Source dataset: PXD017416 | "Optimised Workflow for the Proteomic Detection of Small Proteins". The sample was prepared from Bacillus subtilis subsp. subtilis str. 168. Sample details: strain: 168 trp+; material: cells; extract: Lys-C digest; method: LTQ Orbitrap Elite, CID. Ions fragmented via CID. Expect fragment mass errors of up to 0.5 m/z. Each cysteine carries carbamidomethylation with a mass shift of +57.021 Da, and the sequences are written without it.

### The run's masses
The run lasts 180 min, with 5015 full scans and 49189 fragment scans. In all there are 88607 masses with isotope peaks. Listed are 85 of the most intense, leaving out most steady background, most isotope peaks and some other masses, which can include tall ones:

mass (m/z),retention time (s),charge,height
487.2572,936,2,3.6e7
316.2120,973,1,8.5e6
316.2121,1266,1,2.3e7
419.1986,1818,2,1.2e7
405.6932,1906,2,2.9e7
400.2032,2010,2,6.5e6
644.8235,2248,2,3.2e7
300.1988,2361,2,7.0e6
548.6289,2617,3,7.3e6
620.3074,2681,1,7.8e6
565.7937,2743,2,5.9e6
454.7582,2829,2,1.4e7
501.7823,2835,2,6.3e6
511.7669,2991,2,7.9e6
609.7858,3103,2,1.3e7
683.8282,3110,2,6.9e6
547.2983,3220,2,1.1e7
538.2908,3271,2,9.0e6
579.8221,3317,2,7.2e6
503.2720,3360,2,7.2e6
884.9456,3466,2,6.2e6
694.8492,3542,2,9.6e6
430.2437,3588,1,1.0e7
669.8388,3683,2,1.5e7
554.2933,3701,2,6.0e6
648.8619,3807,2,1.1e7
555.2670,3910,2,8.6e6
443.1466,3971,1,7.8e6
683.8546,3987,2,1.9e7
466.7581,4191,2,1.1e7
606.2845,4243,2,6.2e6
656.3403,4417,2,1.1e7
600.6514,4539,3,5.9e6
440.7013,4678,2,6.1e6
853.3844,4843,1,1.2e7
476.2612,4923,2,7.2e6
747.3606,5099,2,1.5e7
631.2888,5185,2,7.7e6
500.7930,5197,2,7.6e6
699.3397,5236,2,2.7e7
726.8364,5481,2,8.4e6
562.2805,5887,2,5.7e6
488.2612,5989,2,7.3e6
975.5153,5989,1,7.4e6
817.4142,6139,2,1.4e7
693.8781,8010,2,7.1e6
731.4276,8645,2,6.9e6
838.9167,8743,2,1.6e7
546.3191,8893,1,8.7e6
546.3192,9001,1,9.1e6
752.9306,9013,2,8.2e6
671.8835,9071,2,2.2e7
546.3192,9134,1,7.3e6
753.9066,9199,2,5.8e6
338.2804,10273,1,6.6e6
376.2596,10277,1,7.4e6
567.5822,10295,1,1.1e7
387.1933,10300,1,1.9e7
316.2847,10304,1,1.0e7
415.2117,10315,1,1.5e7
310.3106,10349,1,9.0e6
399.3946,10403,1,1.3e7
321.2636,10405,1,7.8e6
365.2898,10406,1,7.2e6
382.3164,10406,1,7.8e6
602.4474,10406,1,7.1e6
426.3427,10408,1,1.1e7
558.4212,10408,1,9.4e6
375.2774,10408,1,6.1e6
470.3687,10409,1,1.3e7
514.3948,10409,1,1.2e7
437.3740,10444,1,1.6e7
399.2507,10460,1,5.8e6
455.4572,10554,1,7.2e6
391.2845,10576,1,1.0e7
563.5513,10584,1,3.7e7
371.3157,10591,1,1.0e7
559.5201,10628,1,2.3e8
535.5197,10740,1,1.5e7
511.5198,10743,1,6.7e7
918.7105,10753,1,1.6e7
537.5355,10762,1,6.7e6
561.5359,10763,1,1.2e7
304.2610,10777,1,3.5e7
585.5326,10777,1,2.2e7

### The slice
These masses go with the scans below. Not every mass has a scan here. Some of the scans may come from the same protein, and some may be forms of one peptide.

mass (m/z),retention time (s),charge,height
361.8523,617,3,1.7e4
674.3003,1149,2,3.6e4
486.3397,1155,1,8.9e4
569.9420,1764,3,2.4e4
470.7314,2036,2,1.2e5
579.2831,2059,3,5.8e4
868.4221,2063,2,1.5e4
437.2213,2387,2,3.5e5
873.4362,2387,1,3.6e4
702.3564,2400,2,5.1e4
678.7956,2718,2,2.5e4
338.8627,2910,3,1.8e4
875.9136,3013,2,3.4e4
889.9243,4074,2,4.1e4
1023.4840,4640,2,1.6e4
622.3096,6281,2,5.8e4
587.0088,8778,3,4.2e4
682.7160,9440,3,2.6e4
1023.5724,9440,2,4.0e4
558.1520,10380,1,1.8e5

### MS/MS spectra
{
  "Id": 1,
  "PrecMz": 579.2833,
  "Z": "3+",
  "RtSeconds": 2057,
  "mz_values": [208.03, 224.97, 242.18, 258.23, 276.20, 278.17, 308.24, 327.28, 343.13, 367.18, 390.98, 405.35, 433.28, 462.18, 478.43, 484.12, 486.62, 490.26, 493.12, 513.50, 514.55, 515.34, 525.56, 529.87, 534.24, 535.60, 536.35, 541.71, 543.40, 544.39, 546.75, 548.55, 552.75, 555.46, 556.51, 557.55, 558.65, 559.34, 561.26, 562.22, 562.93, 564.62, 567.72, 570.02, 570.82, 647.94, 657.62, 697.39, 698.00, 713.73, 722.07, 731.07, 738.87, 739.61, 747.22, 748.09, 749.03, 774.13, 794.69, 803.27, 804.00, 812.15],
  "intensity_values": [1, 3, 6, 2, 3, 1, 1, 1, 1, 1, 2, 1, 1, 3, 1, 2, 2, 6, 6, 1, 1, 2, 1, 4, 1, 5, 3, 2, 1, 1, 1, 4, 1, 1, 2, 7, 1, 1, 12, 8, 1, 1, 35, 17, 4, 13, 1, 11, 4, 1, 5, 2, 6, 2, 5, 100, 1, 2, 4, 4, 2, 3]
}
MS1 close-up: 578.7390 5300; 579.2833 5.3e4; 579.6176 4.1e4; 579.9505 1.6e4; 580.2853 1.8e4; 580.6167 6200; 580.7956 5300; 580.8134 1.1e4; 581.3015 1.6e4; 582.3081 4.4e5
Interpreted peaks: 276.20 -> y2; 567.72 -> y9^2; 647.94 -> y10^2; 697.39 -> y11^2; 748.09 -> y12^2; 812.15 -> y13^2; 242.18 -> b2; 731.07 -> b12^2; 258.23 -> y2-18
Assignment: LQTVCQACIKEEEK (near certain)

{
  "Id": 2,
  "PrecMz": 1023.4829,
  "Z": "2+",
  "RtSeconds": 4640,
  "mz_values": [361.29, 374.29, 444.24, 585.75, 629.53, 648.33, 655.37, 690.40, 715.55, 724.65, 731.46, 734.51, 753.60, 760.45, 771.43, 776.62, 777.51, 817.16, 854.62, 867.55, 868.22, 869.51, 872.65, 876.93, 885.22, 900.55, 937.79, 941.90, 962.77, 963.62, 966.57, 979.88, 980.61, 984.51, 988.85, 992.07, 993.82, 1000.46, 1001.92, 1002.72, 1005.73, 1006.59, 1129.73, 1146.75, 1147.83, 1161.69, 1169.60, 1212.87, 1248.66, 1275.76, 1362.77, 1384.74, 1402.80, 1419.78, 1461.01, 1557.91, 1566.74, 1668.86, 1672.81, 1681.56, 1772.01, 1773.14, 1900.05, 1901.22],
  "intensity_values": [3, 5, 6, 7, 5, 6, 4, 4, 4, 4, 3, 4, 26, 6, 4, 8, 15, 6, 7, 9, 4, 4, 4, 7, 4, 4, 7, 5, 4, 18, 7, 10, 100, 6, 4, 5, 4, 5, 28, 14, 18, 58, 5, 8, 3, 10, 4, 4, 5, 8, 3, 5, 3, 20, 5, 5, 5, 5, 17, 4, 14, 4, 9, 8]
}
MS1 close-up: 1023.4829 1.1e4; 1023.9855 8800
Interpreted peaks: 753.60 -> y7; 854.62 -> y8; 1161.69 -> y11; 1248.66 -> y12; 1419.78 -> y14; 1566.74 -> y15; 885.22 -> y17^2; 966.57 -> y18^2; 1900.05 -> b18; 1402.80 -> y14-17; 867.55 -> b8-18; 1275.76 -> b12-18; 1668.86 -> b16-17; 1901.22 -> b18 M+1
Assignment: [+43.0058]-AYTTFGNSGSYTPSHAITK (very likely)

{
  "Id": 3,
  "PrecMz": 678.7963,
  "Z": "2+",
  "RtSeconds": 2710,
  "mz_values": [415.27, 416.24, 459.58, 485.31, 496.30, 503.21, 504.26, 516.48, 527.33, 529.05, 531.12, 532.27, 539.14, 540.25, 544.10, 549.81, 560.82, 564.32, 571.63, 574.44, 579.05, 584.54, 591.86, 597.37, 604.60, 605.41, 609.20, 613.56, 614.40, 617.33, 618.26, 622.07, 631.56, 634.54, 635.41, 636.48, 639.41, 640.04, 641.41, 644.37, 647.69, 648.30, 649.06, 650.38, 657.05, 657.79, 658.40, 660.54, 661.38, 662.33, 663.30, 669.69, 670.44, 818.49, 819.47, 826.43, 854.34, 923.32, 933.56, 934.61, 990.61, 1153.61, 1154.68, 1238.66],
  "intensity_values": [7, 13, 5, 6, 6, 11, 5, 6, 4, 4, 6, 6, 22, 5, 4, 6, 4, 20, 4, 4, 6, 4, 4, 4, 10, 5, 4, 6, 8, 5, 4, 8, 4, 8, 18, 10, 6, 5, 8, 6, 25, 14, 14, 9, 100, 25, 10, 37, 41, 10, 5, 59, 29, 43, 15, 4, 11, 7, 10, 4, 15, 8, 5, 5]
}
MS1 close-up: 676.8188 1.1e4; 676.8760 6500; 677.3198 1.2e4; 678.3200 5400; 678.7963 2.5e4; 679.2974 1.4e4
Interpreted peaks: 416.24 -> y4; 503.21 -> y5; 650.38 -> y6; 818.49 -> y8; 933.56 -> y9; 990.61 -> y10; 564.32 -> y11^2; 539.14 -> b5; 854.34 -> b8; 1153.61 -> b11; 485.31 -> y5-18; 923.32 -> b9-18; 826.43 -> a8; 669.69 -> precursor-18^2; 504.26 -> y5 M+1; 540.25 -> b5 M+1; 819.47 -> y8 M+1; 934.61 -> y9 M+1; 1154.68 -> b11 M+1
Assignment: [+43.0058]-ADHGDPAFSPDGK (likely)

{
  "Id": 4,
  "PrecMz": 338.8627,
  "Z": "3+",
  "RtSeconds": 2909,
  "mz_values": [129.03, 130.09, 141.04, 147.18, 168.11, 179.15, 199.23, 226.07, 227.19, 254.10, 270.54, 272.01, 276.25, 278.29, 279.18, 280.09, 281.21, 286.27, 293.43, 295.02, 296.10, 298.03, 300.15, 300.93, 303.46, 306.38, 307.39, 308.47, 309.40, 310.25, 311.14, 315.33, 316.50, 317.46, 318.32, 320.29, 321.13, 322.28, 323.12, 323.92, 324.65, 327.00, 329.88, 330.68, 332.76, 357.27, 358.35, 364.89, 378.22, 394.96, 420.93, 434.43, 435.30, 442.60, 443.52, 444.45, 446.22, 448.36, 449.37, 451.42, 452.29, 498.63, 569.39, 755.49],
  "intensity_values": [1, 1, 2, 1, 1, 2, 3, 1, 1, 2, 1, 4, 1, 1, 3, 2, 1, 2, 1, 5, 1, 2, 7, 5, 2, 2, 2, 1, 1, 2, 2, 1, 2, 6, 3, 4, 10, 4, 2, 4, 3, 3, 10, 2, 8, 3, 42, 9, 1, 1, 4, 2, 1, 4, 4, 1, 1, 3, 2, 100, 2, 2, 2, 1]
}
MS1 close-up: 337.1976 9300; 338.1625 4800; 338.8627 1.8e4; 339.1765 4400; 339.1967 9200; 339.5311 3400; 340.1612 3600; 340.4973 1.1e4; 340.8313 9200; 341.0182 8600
Interpreted peaks: 357.27 -> y3; 358.35 -> y6^2; 451.42 -> y7^2; 300.15 -> b2; 286.27 -> b4^2; 329.88 -> b5^2; 321.13 -> b5-17^2 or b5-18^2
Assignment: LWDRSPLK (near certain)

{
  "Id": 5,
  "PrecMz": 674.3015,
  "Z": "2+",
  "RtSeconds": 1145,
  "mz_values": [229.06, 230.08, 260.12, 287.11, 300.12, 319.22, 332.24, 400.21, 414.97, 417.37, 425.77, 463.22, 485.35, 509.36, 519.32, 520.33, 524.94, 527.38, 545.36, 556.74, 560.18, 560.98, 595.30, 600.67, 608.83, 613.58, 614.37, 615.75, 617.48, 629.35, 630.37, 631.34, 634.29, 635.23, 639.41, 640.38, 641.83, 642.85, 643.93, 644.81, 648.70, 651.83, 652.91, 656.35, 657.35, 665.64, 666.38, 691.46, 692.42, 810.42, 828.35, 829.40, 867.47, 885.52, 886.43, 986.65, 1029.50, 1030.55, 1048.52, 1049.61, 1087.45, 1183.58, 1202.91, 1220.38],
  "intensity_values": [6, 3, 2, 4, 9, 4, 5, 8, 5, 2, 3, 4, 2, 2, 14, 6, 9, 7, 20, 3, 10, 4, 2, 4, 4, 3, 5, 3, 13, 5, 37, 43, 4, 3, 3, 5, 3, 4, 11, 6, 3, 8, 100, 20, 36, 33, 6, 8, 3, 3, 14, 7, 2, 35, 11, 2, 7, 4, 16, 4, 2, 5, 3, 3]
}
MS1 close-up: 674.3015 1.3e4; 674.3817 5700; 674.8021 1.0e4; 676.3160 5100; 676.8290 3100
Interpreted peaks: 319.22 -> y3; 519.32 -> y5; 634.29 -> y6; 691.46 -> y7; 828.35 -> y8; 885.52 -> y9; 1048.52 -> y10; 524.94 -> y10^2; 560.18 -> y11^2; 617.48 -> y12^2; 229.06 -> b2; 300.12 -> b3; 463.22 -> b4; 657.35 -> b6; 829.40 -> b8; 1029.50 -> b10; 810.42 -> y8-18; 867.47 -> y9-18; 639.41 -> b6-18; 640.38 -> b6-17; 1183.58 -> b12-18; 629.35 -> a6; 665.64 -> precursor-18^2; 692.42 -> y7 M+1; 886.43 -> y9 M+1; 1049.61 -> y10 M+1
Assignment: [+43.0058]-ANAYGHGDAETAK (very likely)

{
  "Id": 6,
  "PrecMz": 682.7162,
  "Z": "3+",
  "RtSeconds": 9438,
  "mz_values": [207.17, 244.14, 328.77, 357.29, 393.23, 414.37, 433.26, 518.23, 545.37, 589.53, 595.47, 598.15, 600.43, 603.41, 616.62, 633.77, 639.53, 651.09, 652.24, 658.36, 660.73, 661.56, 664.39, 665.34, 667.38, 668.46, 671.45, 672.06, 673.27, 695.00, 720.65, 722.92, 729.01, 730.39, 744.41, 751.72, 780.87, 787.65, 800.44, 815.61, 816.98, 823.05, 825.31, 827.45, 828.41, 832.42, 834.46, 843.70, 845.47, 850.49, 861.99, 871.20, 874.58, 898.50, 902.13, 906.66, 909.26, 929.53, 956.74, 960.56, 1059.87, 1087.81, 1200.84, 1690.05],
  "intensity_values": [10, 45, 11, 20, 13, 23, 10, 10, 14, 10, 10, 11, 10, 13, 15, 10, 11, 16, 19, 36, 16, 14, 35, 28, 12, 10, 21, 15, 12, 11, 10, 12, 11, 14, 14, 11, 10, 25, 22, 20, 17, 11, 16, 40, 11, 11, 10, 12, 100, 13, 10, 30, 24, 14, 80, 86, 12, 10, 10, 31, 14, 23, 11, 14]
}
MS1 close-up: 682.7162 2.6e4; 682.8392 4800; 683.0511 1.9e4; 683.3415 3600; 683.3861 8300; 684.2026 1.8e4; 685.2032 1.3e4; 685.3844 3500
Interpreted peaks: 244.14 -> y2; 357.29 -> y3; 414.37 -> y4; 545.37 -> y5; 658.36 -> y6; 787.65 -> y7; 874.58 -> y8; 600.43 -> y11^2; 827.45 -> y15^2; 871.20 -> y16^2; 906.66 -> y17^2; 393.23 -> b4; 603.41 -> b6; 960.56 -> b9; 695.00 -> b13^2; 751.72 -> b14^2; 816.98 -> b15^2; 1690.05 -> b16; 845.47 -> b16^2; 902.13 -> b17^2; 207.17 -> a2
Assignment: SFASPLPFIVISELMGIPK (near certain)

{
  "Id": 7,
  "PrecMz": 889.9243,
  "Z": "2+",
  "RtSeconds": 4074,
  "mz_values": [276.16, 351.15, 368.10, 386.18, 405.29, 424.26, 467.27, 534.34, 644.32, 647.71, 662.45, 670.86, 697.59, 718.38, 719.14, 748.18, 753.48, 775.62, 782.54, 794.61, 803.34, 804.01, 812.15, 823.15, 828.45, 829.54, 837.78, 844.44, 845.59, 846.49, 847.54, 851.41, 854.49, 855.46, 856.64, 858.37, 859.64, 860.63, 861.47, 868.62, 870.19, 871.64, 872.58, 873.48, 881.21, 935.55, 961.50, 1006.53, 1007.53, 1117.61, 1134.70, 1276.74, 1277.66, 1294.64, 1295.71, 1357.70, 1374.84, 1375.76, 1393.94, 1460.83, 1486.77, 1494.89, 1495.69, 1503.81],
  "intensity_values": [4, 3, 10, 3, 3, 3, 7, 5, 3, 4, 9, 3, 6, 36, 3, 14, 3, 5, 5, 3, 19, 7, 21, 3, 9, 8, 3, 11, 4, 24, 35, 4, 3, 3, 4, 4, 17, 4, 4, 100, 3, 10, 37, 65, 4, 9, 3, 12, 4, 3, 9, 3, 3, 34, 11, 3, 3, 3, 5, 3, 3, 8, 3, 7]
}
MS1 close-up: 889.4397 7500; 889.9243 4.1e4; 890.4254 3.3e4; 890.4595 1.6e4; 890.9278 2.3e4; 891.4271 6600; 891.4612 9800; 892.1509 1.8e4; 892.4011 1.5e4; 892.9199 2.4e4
Relative to scan 1, the neutral mass is about 43.01 Da heavier. The peaks in common include that scan's y2, y11^2, y12^2 and y13^2.
Interpreted peaks: 276.16 -> y2; 405.29 -> y3; 534.34 -> y4; 662.45 -> y5; 775.62 -> y6; 935.55 -> y7; 1006.53 -> y8; 1134.70 -> y9; 1294.64 -> y10; 697.59 -> y11^2; 1494.89 -> y12; 748.18 -> y12^2; 812.15 -> y13^2; 386.18 -> b3; 844.44 -> b7; 1374.84 -> b11; 1503.81 -> b12; 644.32 -> y5-18; 1276.74 -> y10-18; 1375.76 -> y11-18; 467.27 -> b4-18; 1357.70 -> b11-17; 1486.77 -> b12-17; 881.21 -> precursor-18^2; 845.59 -> b7 M+1; 1007.53 -> y8 M+1; 1295.71 -> y10 M+1
Assignment: [+43.0058]-LQTVCQACIKEEEK (very likely)

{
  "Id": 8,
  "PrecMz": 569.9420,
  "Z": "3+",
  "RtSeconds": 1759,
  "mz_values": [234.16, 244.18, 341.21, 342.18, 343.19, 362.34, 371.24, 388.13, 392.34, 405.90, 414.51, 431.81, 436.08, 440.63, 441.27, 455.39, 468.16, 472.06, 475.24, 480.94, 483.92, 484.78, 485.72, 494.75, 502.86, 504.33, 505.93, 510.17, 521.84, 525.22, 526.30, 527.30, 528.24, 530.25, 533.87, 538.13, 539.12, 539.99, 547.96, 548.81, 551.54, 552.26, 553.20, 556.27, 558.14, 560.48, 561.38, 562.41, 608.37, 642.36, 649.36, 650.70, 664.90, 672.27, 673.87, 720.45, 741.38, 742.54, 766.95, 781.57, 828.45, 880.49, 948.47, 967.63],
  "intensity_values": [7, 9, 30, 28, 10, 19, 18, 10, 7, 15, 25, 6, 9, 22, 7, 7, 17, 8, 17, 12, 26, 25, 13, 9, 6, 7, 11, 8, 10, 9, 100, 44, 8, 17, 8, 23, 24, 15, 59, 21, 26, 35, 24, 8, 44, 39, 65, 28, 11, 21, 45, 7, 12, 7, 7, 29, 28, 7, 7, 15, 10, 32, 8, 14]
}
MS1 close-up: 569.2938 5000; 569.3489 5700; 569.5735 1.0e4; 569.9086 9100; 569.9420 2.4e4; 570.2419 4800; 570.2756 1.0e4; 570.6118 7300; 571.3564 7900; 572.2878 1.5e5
Interpreted peaks: 362.34 -> y3; 475.24 -> y4; 562.41 -> y5; 649.36 -> y6; 720.45 -> y7; 880.49 -> y8; 440.63 -> y8^2; 967.63 -> y9; 533.87 -> y10^2; 672.27 -> y12^2; 642.36 -> b5; 741.38 -> b6; 371.24 -> b6^2; 828.45 -> b7; 494.75 -> b8^2; 530.25 -> b9^2; 673.87 -> b12^2; 781.57 -> b14^2; 431.81 -> y8-18^2; 405.90 -> b7-18^2; 608.37 -> b11-18^2; 664.90 -> b12-18^2; 742.54 -> b6 M+1
Assignment: VHQYNVSCASSISQK (near certain)

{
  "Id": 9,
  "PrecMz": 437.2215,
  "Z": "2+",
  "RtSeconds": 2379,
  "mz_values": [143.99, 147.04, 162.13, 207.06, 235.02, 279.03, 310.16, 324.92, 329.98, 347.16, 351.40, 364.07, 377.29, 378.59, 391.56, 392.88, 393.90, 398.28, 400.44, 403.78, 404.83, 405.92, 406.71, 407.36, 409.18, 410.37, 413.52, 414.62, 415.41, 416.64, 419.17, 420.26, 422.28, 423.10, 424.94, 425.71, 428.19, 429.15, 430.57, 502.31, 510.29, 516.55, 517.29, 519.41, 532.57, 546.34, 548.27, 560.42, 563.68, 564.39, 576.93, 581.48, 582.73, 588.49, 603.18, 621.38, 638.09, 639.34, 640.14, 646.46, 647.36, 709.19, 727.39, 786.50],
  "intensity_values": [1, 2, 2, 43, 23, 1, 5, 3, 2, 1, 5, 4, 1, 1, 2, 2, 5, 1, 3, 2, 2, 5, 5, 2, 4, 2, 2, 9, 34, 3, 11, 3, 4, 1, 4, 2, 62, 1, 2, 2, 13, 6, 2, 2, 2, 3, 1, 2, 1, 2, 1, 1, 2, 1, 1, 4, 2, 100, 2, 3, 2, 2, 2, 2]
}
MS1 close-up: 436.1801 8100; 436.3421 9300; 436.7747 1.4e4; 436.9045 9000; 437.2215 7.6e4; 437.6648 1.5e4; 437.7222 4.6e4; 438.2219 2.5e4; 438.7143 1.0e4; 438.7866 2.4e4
Interpreted peaks: 310.16 -> y2; 409.18 -> y3; 510.29 -> y4; 639.34 -> y5; 235.02 -> b2; 364.07 -> b3; 621.38 -> y5-18; 546.34 -> b5-18; 709.19 -> b6-18; 207.06 -> a2; 428.19 -> precursor-18^2; 410.37 -> y3 M+1; 640.14 -> y5 M+1
Assignment: SFETVYK (near certain)

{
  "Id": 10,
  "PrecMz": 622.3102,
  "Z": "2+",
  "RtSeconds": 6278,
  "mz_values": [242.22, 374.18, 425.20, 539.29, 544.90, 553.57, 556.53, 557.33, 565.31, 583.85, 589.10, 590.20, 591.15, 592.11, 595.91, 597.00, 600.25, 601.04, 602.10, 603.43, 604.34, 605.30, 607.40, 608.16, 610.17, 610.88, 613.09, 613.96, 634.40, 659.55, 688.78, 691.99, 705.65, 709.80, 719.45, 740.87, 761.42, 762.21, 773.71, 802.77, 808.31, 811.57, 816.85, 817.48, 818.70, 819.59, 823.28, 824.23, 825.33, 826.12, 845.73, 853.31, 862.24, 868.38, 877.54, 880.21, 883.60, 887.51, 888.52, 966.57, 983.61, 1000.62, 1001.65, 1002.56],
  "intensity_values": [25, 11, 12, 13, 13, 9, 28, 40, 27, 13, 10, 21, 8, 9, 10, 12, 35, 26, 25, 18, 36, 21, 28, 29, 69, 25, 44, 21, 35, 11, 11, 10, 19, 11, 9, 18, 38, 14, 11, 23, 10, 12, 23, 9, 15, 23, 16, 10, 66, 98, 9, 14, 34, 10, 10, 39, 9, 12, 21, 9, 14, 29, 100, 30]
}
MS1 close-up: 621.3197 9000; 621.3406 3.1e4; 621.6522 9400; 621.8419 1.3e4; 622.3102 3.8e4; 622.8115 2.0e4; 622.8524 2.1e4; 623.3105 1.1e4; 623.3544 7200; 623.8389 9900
Interpreted peaks: 374.18 -> y4; 634.40 -> y6; 819.59 -> y8; 966.57 -> y9; 565.31 -> y10^2; 425.20 -> b3; 539.29 -> b4; 610.17 -> b5; 983.61 -> b8; 853.31 -> b7-17; 613.09 -> precursor-18^2
Assignment: [+43.0058]-AYFNAPYIGGK (very likely)

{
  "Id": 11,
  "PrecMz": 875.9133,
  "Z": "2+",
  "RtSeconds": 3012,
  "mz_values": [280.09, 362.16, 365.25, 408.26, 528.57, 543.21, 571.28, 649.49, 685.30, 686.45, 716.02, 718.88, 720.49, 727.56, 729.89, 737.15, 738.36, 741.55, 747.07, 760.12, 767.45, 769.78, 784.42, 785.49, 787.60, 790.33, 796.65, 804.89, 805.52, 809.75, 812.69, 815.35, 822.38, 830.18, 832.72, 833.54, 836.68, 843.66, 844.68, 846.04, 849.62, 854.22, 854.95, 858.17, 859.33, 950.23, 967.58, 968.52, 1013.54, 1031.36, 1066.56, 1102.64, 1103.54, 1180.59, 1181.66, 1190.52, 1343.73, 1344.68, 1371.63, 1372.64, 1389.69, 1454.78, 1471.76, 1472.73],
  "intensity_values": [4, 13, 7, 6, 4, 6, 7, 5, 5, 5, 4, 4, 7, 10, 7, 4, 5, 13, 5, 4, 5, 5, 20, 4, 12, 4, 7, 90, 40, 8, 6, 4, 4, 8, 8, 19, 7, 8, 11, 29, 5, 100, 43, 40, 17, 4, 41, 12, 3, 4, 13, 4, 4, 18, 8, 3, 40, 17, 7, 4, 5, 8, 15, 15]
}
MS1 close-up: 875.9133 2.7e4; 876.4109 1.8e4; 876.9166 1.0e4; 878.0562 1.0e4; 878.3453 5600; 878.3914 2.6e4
Compared with scan 8, the neutral mass is about 43.01 Da heavier. The peaks in common include that scan's y3, y6, y7 and y9. Shifted by that mass: scan 8's b5 to 685.30, b6 to 784.42.
Interpreted peaks: 362.16 -> y3; 649.49 -> y6; 720.49 -> y7; 967.58 -> y9; 1066.56 -> y10; 1180.59 -> y11; 1343.73 -> y12; 1471.76 -> y13; 804.89 -> y14^2; 280.09 -> b2; 408.26 -> b3; 571.28 -> b4; 685.30 -> b5; 784.42 -> b6; 1031.36 -> b8; 1102.64 -> b9; 1389.69 -> b12; 1454.78 -> y13-17; 727.56 -> y13-18^2; 767.45 -> b6-17; 1013.54 -> b8-18; 1371.63 -> b12-18; 543.21 -> a4; 785.49 -> b6 M+1; 968.52 -> y9 M+1; 1181.66 -> y11 M+1; 1344.68 -> y12 M+1; 1472.73 -> y13 M+1
Assignment: [+43.0058]-VHQYNVSCASSISQK (likely)

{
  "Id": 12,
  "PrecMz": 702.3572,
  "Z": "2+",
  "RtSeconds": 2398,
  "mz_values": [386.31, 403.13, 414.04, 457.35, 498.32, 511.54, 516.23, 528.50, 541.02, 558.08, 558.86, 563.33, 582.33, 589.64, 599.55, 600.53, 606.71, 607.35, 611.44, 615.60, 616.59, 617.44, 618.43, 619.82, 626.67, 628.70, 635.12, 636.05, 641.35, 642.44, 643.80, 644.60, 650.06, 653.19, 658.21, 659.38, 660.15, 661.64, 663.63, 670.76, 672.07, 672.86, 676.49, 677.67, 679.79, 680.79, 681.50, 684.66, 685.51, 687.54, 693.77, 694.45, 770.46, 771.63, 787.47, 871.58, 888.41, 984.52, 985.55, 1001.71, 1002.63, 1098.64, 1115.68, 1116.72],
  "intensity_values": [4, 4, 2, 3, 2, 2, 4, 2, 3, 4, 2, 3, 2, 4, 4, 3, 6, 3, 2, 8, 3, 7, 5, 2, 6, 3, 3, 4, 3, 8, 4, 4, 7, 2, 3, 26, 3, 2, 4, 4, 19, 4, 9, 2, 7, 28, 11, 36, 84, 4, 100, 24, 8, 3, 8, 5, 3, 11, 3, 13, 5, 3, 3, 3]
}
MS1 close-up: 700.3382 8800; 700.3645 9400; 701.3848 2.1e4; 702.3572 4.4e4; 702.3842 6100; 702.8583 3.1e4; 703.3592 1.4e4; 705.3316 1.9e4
Interpreted peaks: 403.13 -> y4; 516.23 -> y5; 617.44 -> y6; 457.35 -> b3; 528.50 -> b4; 659.38 -> b5; 787.47 -> b6; 888.41 -> b7; 1001.71 -> b8; 1115.68 -> b9; 498.32 -> y5-18; 641.35 -> b5-18; 642.44 -> b5-17; 770.46 -> b6-17; 871.58 -> b7-17; 984.52 -> b8-17; 1098.64 -> b9-17; 693.77 -> precursor-18^2; 771.63 -> b6-17 M+1; 985.55 -> b8-17 M+1; 1002.63 -> b8 M+1
Assignment: [+43.0058]-KREAMQTINNGV (likely); K[+43.0058]REAMQTINNGV (long shot)
The fragments leave the site open.

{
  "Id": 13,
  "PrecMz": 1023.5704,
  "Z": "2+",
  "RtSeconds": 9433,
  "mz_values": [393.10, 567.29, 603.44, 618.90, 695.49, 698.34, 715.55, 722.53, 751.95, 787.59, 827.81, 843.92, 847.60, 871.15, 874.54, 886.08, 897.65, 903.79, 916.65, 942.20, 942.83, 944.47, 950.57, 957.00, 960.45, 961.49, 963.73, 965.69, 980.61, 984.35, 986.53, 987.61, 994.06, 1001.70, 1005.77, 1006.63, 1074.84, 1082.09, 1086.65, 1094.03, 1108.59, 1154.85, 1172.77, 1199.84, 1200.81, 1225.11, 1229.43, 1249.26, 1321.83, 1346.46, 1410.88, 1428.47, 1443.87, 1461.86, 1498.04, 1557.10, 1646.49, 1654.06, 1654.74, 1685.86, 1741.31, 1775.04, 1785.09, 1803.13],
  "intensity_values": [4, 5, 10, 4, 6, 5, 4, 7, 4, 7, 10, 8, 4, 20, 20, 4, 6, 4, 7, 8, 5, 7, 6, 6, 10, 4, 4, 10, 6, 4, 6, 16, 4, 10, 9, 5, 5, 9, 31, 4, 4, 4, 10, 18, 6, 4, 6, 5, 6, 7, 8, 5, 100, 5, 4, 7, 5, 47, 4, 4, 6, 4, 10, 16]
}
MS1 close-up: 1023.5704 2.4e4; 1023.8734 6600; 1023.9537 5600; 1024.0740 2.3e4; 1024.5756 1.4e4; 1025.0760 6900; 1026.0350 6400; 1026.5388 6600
The same neutral mass as scan 6, at another charge and at about the same time. Shared peaks include scan 6's b4, b6, b9, y7, y8, y15^2 and y16^2.
Interpreted peaks: 787.59 -> y7; 874.54 -> y8; 987.61 -> y9; 1086.65 -> y10; 1199.84 -> y11; 1443.87 -> y13; 722.53 -> y13^2; 1557.10 -> y14; 1654.06 -> y15; 827.81 -> y15^2; 871.15 -> y16^2; 393.10 -> b4; 603.44 -> b6; 847.60 -> b8; 960.45 -> b9; 1172.77 -> b11; 1803.13 -> b17; 1154.85 -> b11-18; 1785.09 -> b17-18; 1775.04 -> a17; 961.49 -> b9 M+1; 1200.81 -> y11 M+1
Assignment: SFASPLPFIVISELMGIPK (near certain)

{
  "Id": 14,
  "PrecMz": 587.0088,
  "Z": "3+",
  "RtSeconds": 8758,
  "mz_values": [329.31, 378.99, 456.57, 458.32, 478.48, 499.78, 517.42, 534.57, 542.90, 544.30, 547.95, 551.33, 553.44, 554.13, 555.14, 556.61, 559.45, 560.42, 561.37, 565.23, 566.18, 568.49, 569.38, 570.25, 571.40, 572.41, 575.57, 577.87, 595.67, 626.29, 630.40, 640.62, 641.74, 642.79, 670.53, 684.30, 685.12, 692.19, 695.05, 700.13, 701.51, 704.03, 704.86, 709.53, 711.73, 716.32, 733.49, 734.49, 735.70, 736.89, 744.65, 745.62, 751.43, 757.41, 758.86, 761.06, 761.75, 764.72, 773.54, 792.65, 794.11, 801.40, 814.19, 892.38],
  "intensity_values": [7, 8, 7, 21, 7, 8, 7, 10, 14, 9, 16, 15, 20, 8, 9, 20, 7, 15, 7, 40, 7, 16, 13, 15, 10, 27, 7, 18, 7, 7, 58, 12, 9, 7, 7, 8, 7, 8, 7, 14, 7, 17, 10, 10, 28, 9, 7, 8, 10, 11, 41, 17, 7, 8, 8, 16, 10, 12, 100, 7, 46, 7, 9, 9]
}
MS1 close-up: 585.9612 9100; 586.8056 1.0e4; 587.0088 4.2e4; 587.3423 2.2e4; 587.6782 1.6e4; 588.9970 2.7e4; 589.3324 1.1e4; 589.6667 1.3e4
Interpreted peaks: 700.13 -> y13^2; 773.54 -> y14^2; 329.31 -> y3-18; 565.23 -> b10^2 or y11^2; 630.40 -> y6 or b5
Assignment: NVFLRGLESLPVSLSK (very likely)

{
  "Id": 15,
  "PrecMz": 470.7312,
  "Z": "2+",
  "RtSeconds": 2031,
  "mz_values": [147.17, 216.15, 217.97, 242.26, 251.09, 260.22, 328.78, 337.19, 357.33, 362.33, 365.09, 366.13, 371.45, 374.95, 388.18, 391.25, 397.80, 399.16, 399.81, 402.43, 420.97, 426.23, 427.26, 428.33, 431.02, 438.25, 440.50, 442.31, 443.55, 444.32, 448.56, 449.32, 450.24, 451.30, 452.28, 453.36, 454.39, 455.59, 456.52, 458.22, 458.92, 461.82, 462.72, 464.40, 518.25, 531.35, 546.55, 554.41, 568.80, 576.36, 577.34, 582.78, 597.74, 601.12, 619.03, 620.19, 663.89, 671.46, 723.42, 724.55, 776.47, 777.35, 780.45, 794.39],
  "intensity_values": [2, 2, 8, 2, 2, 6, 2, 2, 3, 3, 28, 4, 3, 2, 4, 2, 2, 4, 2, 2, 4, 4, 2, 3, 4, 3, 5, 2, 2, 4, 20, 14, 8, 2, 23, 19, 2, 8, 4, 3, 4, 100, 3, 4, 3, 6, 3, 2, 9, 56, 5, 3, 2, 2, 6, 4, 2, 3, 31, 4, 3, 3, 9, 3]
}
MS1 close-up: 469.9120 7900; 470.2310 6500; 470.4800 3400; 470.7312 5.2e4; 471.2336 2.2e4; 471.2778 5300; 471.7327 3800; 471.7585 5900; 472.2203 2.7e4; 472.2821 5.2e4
Interpreted peaks: 147.17 -> y1; 260.22 -> y2; 388.18 -> y3; 576.36 -> y5; 723.42 -> y6; 780.45 -> y7; 365.09 -> b3; 794.39 -> b7; 777.35 -> b7-17; 337.19 -> a3; 461.82 -> precursor-18^2; 366.13 -> b3 M+1; 577.34 -> y5 M+1; 724.55 -> y6 M+1
Assignment: CGFTSQLK (near certain)

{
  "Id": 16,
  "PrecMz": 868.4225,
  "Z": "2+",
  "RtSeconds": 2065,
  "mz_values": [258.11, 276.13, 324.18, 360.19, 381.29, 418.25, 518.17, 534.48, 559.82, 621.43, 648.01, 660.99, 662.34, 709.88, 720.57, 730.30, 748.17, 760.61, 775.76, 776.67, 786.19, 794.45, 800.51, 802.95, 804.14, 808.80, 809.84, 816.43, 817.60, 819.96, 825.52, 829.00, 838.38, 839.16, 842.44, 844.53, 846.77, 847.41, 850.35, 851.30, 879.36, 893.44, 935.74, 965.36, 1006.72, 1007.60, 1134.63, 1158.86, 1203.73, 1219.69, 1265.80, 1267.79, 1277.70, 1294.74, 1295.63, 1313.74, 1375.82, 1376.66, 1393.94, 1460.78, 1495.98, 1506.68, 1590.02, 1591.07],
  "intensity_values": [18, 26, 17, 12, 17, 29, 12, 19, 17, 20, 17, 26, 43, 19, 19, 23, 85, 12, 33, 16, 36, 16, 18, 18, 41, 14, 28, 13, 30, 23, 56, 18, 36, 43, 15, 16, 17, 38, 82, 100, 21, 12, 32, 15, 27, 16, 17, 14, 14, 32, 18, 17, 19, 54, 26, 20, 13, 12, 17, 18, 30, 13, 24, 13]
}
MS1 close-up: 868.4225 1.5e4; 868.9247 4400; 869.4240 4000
Same neutral mass as scan 1, at another charge and at about the same time. Recurring here: that scan's y2, y10^2 and y12^2.
Interpreted peaks: 276.13 -> y2; 534.48 -> y4; 662.34 -> y5; 775.76 -> y6; 935.74 -> y7; 1006.72 -> y8; 1134.63 -> y9; 1294.74 -> y10; 648.01 -> y10^2; 1393.94 -> y11; 748.17 -> y12^2; 730.30 -> b6; 1460.78 -> b12; 1590.02 -> b13; 1277.70 -> y10-17; 1375.82 -> y11-18; 1313.74 -> b11-18; 776.67 -> y6 M+1; 1007.60 -> y8 M+1; 1295.63 -> y10 M+1; 1376.66 -> y11-18 M+1; 1591.07 -> b13 M+1
Assignment: LQTVCQACIKEEEK (near certain)

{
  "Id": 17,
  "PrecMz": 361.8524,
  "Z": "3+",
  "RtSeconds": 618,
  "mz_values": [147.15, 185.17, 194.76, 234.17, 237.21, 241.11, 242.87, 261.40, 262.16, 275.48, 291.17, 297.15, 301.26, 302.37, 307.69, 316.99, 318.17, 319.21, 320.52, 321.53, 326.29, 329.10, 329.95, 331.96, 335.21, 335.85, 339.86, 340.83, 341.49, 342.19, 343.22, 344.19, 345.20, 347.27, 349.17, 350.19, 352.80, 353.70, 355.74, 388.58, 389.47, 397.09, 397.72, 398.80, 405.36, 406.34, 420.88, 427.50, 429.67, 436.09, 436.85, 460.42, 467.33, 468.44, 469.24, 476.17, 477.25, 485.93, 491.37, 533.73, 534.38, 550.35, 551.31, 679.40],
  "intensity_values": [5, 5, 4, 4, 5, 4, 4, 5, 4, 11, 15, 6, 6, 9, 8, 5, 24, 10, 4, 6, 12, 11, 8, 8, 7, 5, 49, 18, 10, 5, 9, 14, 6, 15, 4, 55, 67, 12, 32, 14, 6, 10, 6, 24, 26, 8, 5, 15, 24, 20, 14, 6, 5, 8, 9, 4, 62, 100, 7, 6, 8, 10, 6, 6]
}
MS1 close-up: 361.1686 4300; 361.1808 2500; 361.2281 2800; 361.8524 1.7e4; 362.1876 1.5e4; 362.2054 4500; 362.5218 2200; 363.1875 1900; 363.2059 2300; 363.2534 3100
Interpreted peaks: 147.15 -> y1; 234.17 -> y2; 291.17 -> y3; 405.36 -> y4; 534.38 -> y5; 436.09 -> y8^2; 485.93 -> y9^2; 350.19 -> b3; 550.35 -> b5; 679.40 -> b6; 339.86 -> b6^2; 397.09 -> b7^2; 469.24 -> b9^2; 185.17 -> a2; 355.74 -> precursor-18^3; 406.34 -> y4 M+1
Assignment: LVHAEENGSK (near certain)

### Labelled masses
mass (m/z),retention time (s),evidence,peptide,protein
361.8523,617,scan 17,LVHAEENGSK,pksS
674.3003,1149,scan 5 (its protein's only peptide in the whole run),[+43.0058]-ANAYGHGDAETAK,alr1 (rests on one peptide)
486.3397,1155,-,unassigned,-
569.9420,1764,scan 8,VHQYNVSCASSISQK,dapX
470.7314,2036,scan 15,CGFTSQLK,bsaA
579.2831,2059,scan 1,LQTVCQACIKEEEK,yvyF
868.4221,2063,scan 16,LQTVCQACIKEEEK,yvyF
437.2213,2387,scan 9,SFETVYK,yvyF
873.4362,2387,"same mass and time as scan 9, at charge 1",SFETVYK,yvyF
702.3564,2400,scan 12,[+43.0058]-KREAMQTINNGV (site uncertain),dapX
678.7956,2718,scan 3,[+43.0058]-ADHGDPAFSPDGK (uncertain),"yuxL, if the peptide is right"
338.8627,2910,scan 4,LWDRSPLK,yuxL
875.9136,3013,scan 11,[+43.0058]-VHQYNVSCASSISQK (uncertain),"dapX, if the peptide is right"
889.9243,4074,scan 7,[+43.0058]-LQTVCQACIKEEEK,yvyF
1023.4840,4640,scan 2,[+43.0058]-AYTTFGNSGSYTPSHAITK,pbpD
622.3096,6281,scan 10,[+43.0058]-AYFNAPYIGGK,pbpD
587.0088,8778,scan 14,NVFLRGLESLPVSLSK,pksS
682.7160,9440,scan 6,SFASPLPFIVISELMGIPK,pksS
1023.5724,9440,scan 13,SFASPLPFIVISELMGIPK,pksS
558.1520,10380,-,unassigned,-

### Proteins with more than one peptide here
- Scans 1, 7, 9 and 16: 2 peptides of Uncharacterized protein YvyF (yvyF, P39807). These scans cover residues 19-39 of its 139 residues.
- Scans 2 and 10: 2 peptides of Penicillin-binding protein 4 (pbpD, P40750). These scans cover residues 498-516 and 560-570 of its 624 residues.
- Scans 6, 13, 14 and 17: 3 peptides of Polyketide biosynthesis cytochrome P450 PksS (pksS, O31785). These scans cover residues 144-162, 216-225 and 390-405 of its 405 residues.
- Scans 8 and 12: 2 peptides of Probable N-acetyl-LL-diaminopimelate aminotransferase (dapX, P16524). These scans cover residues 256-270 and 382-393 of its 393 residues. Scan 11 may belong here too.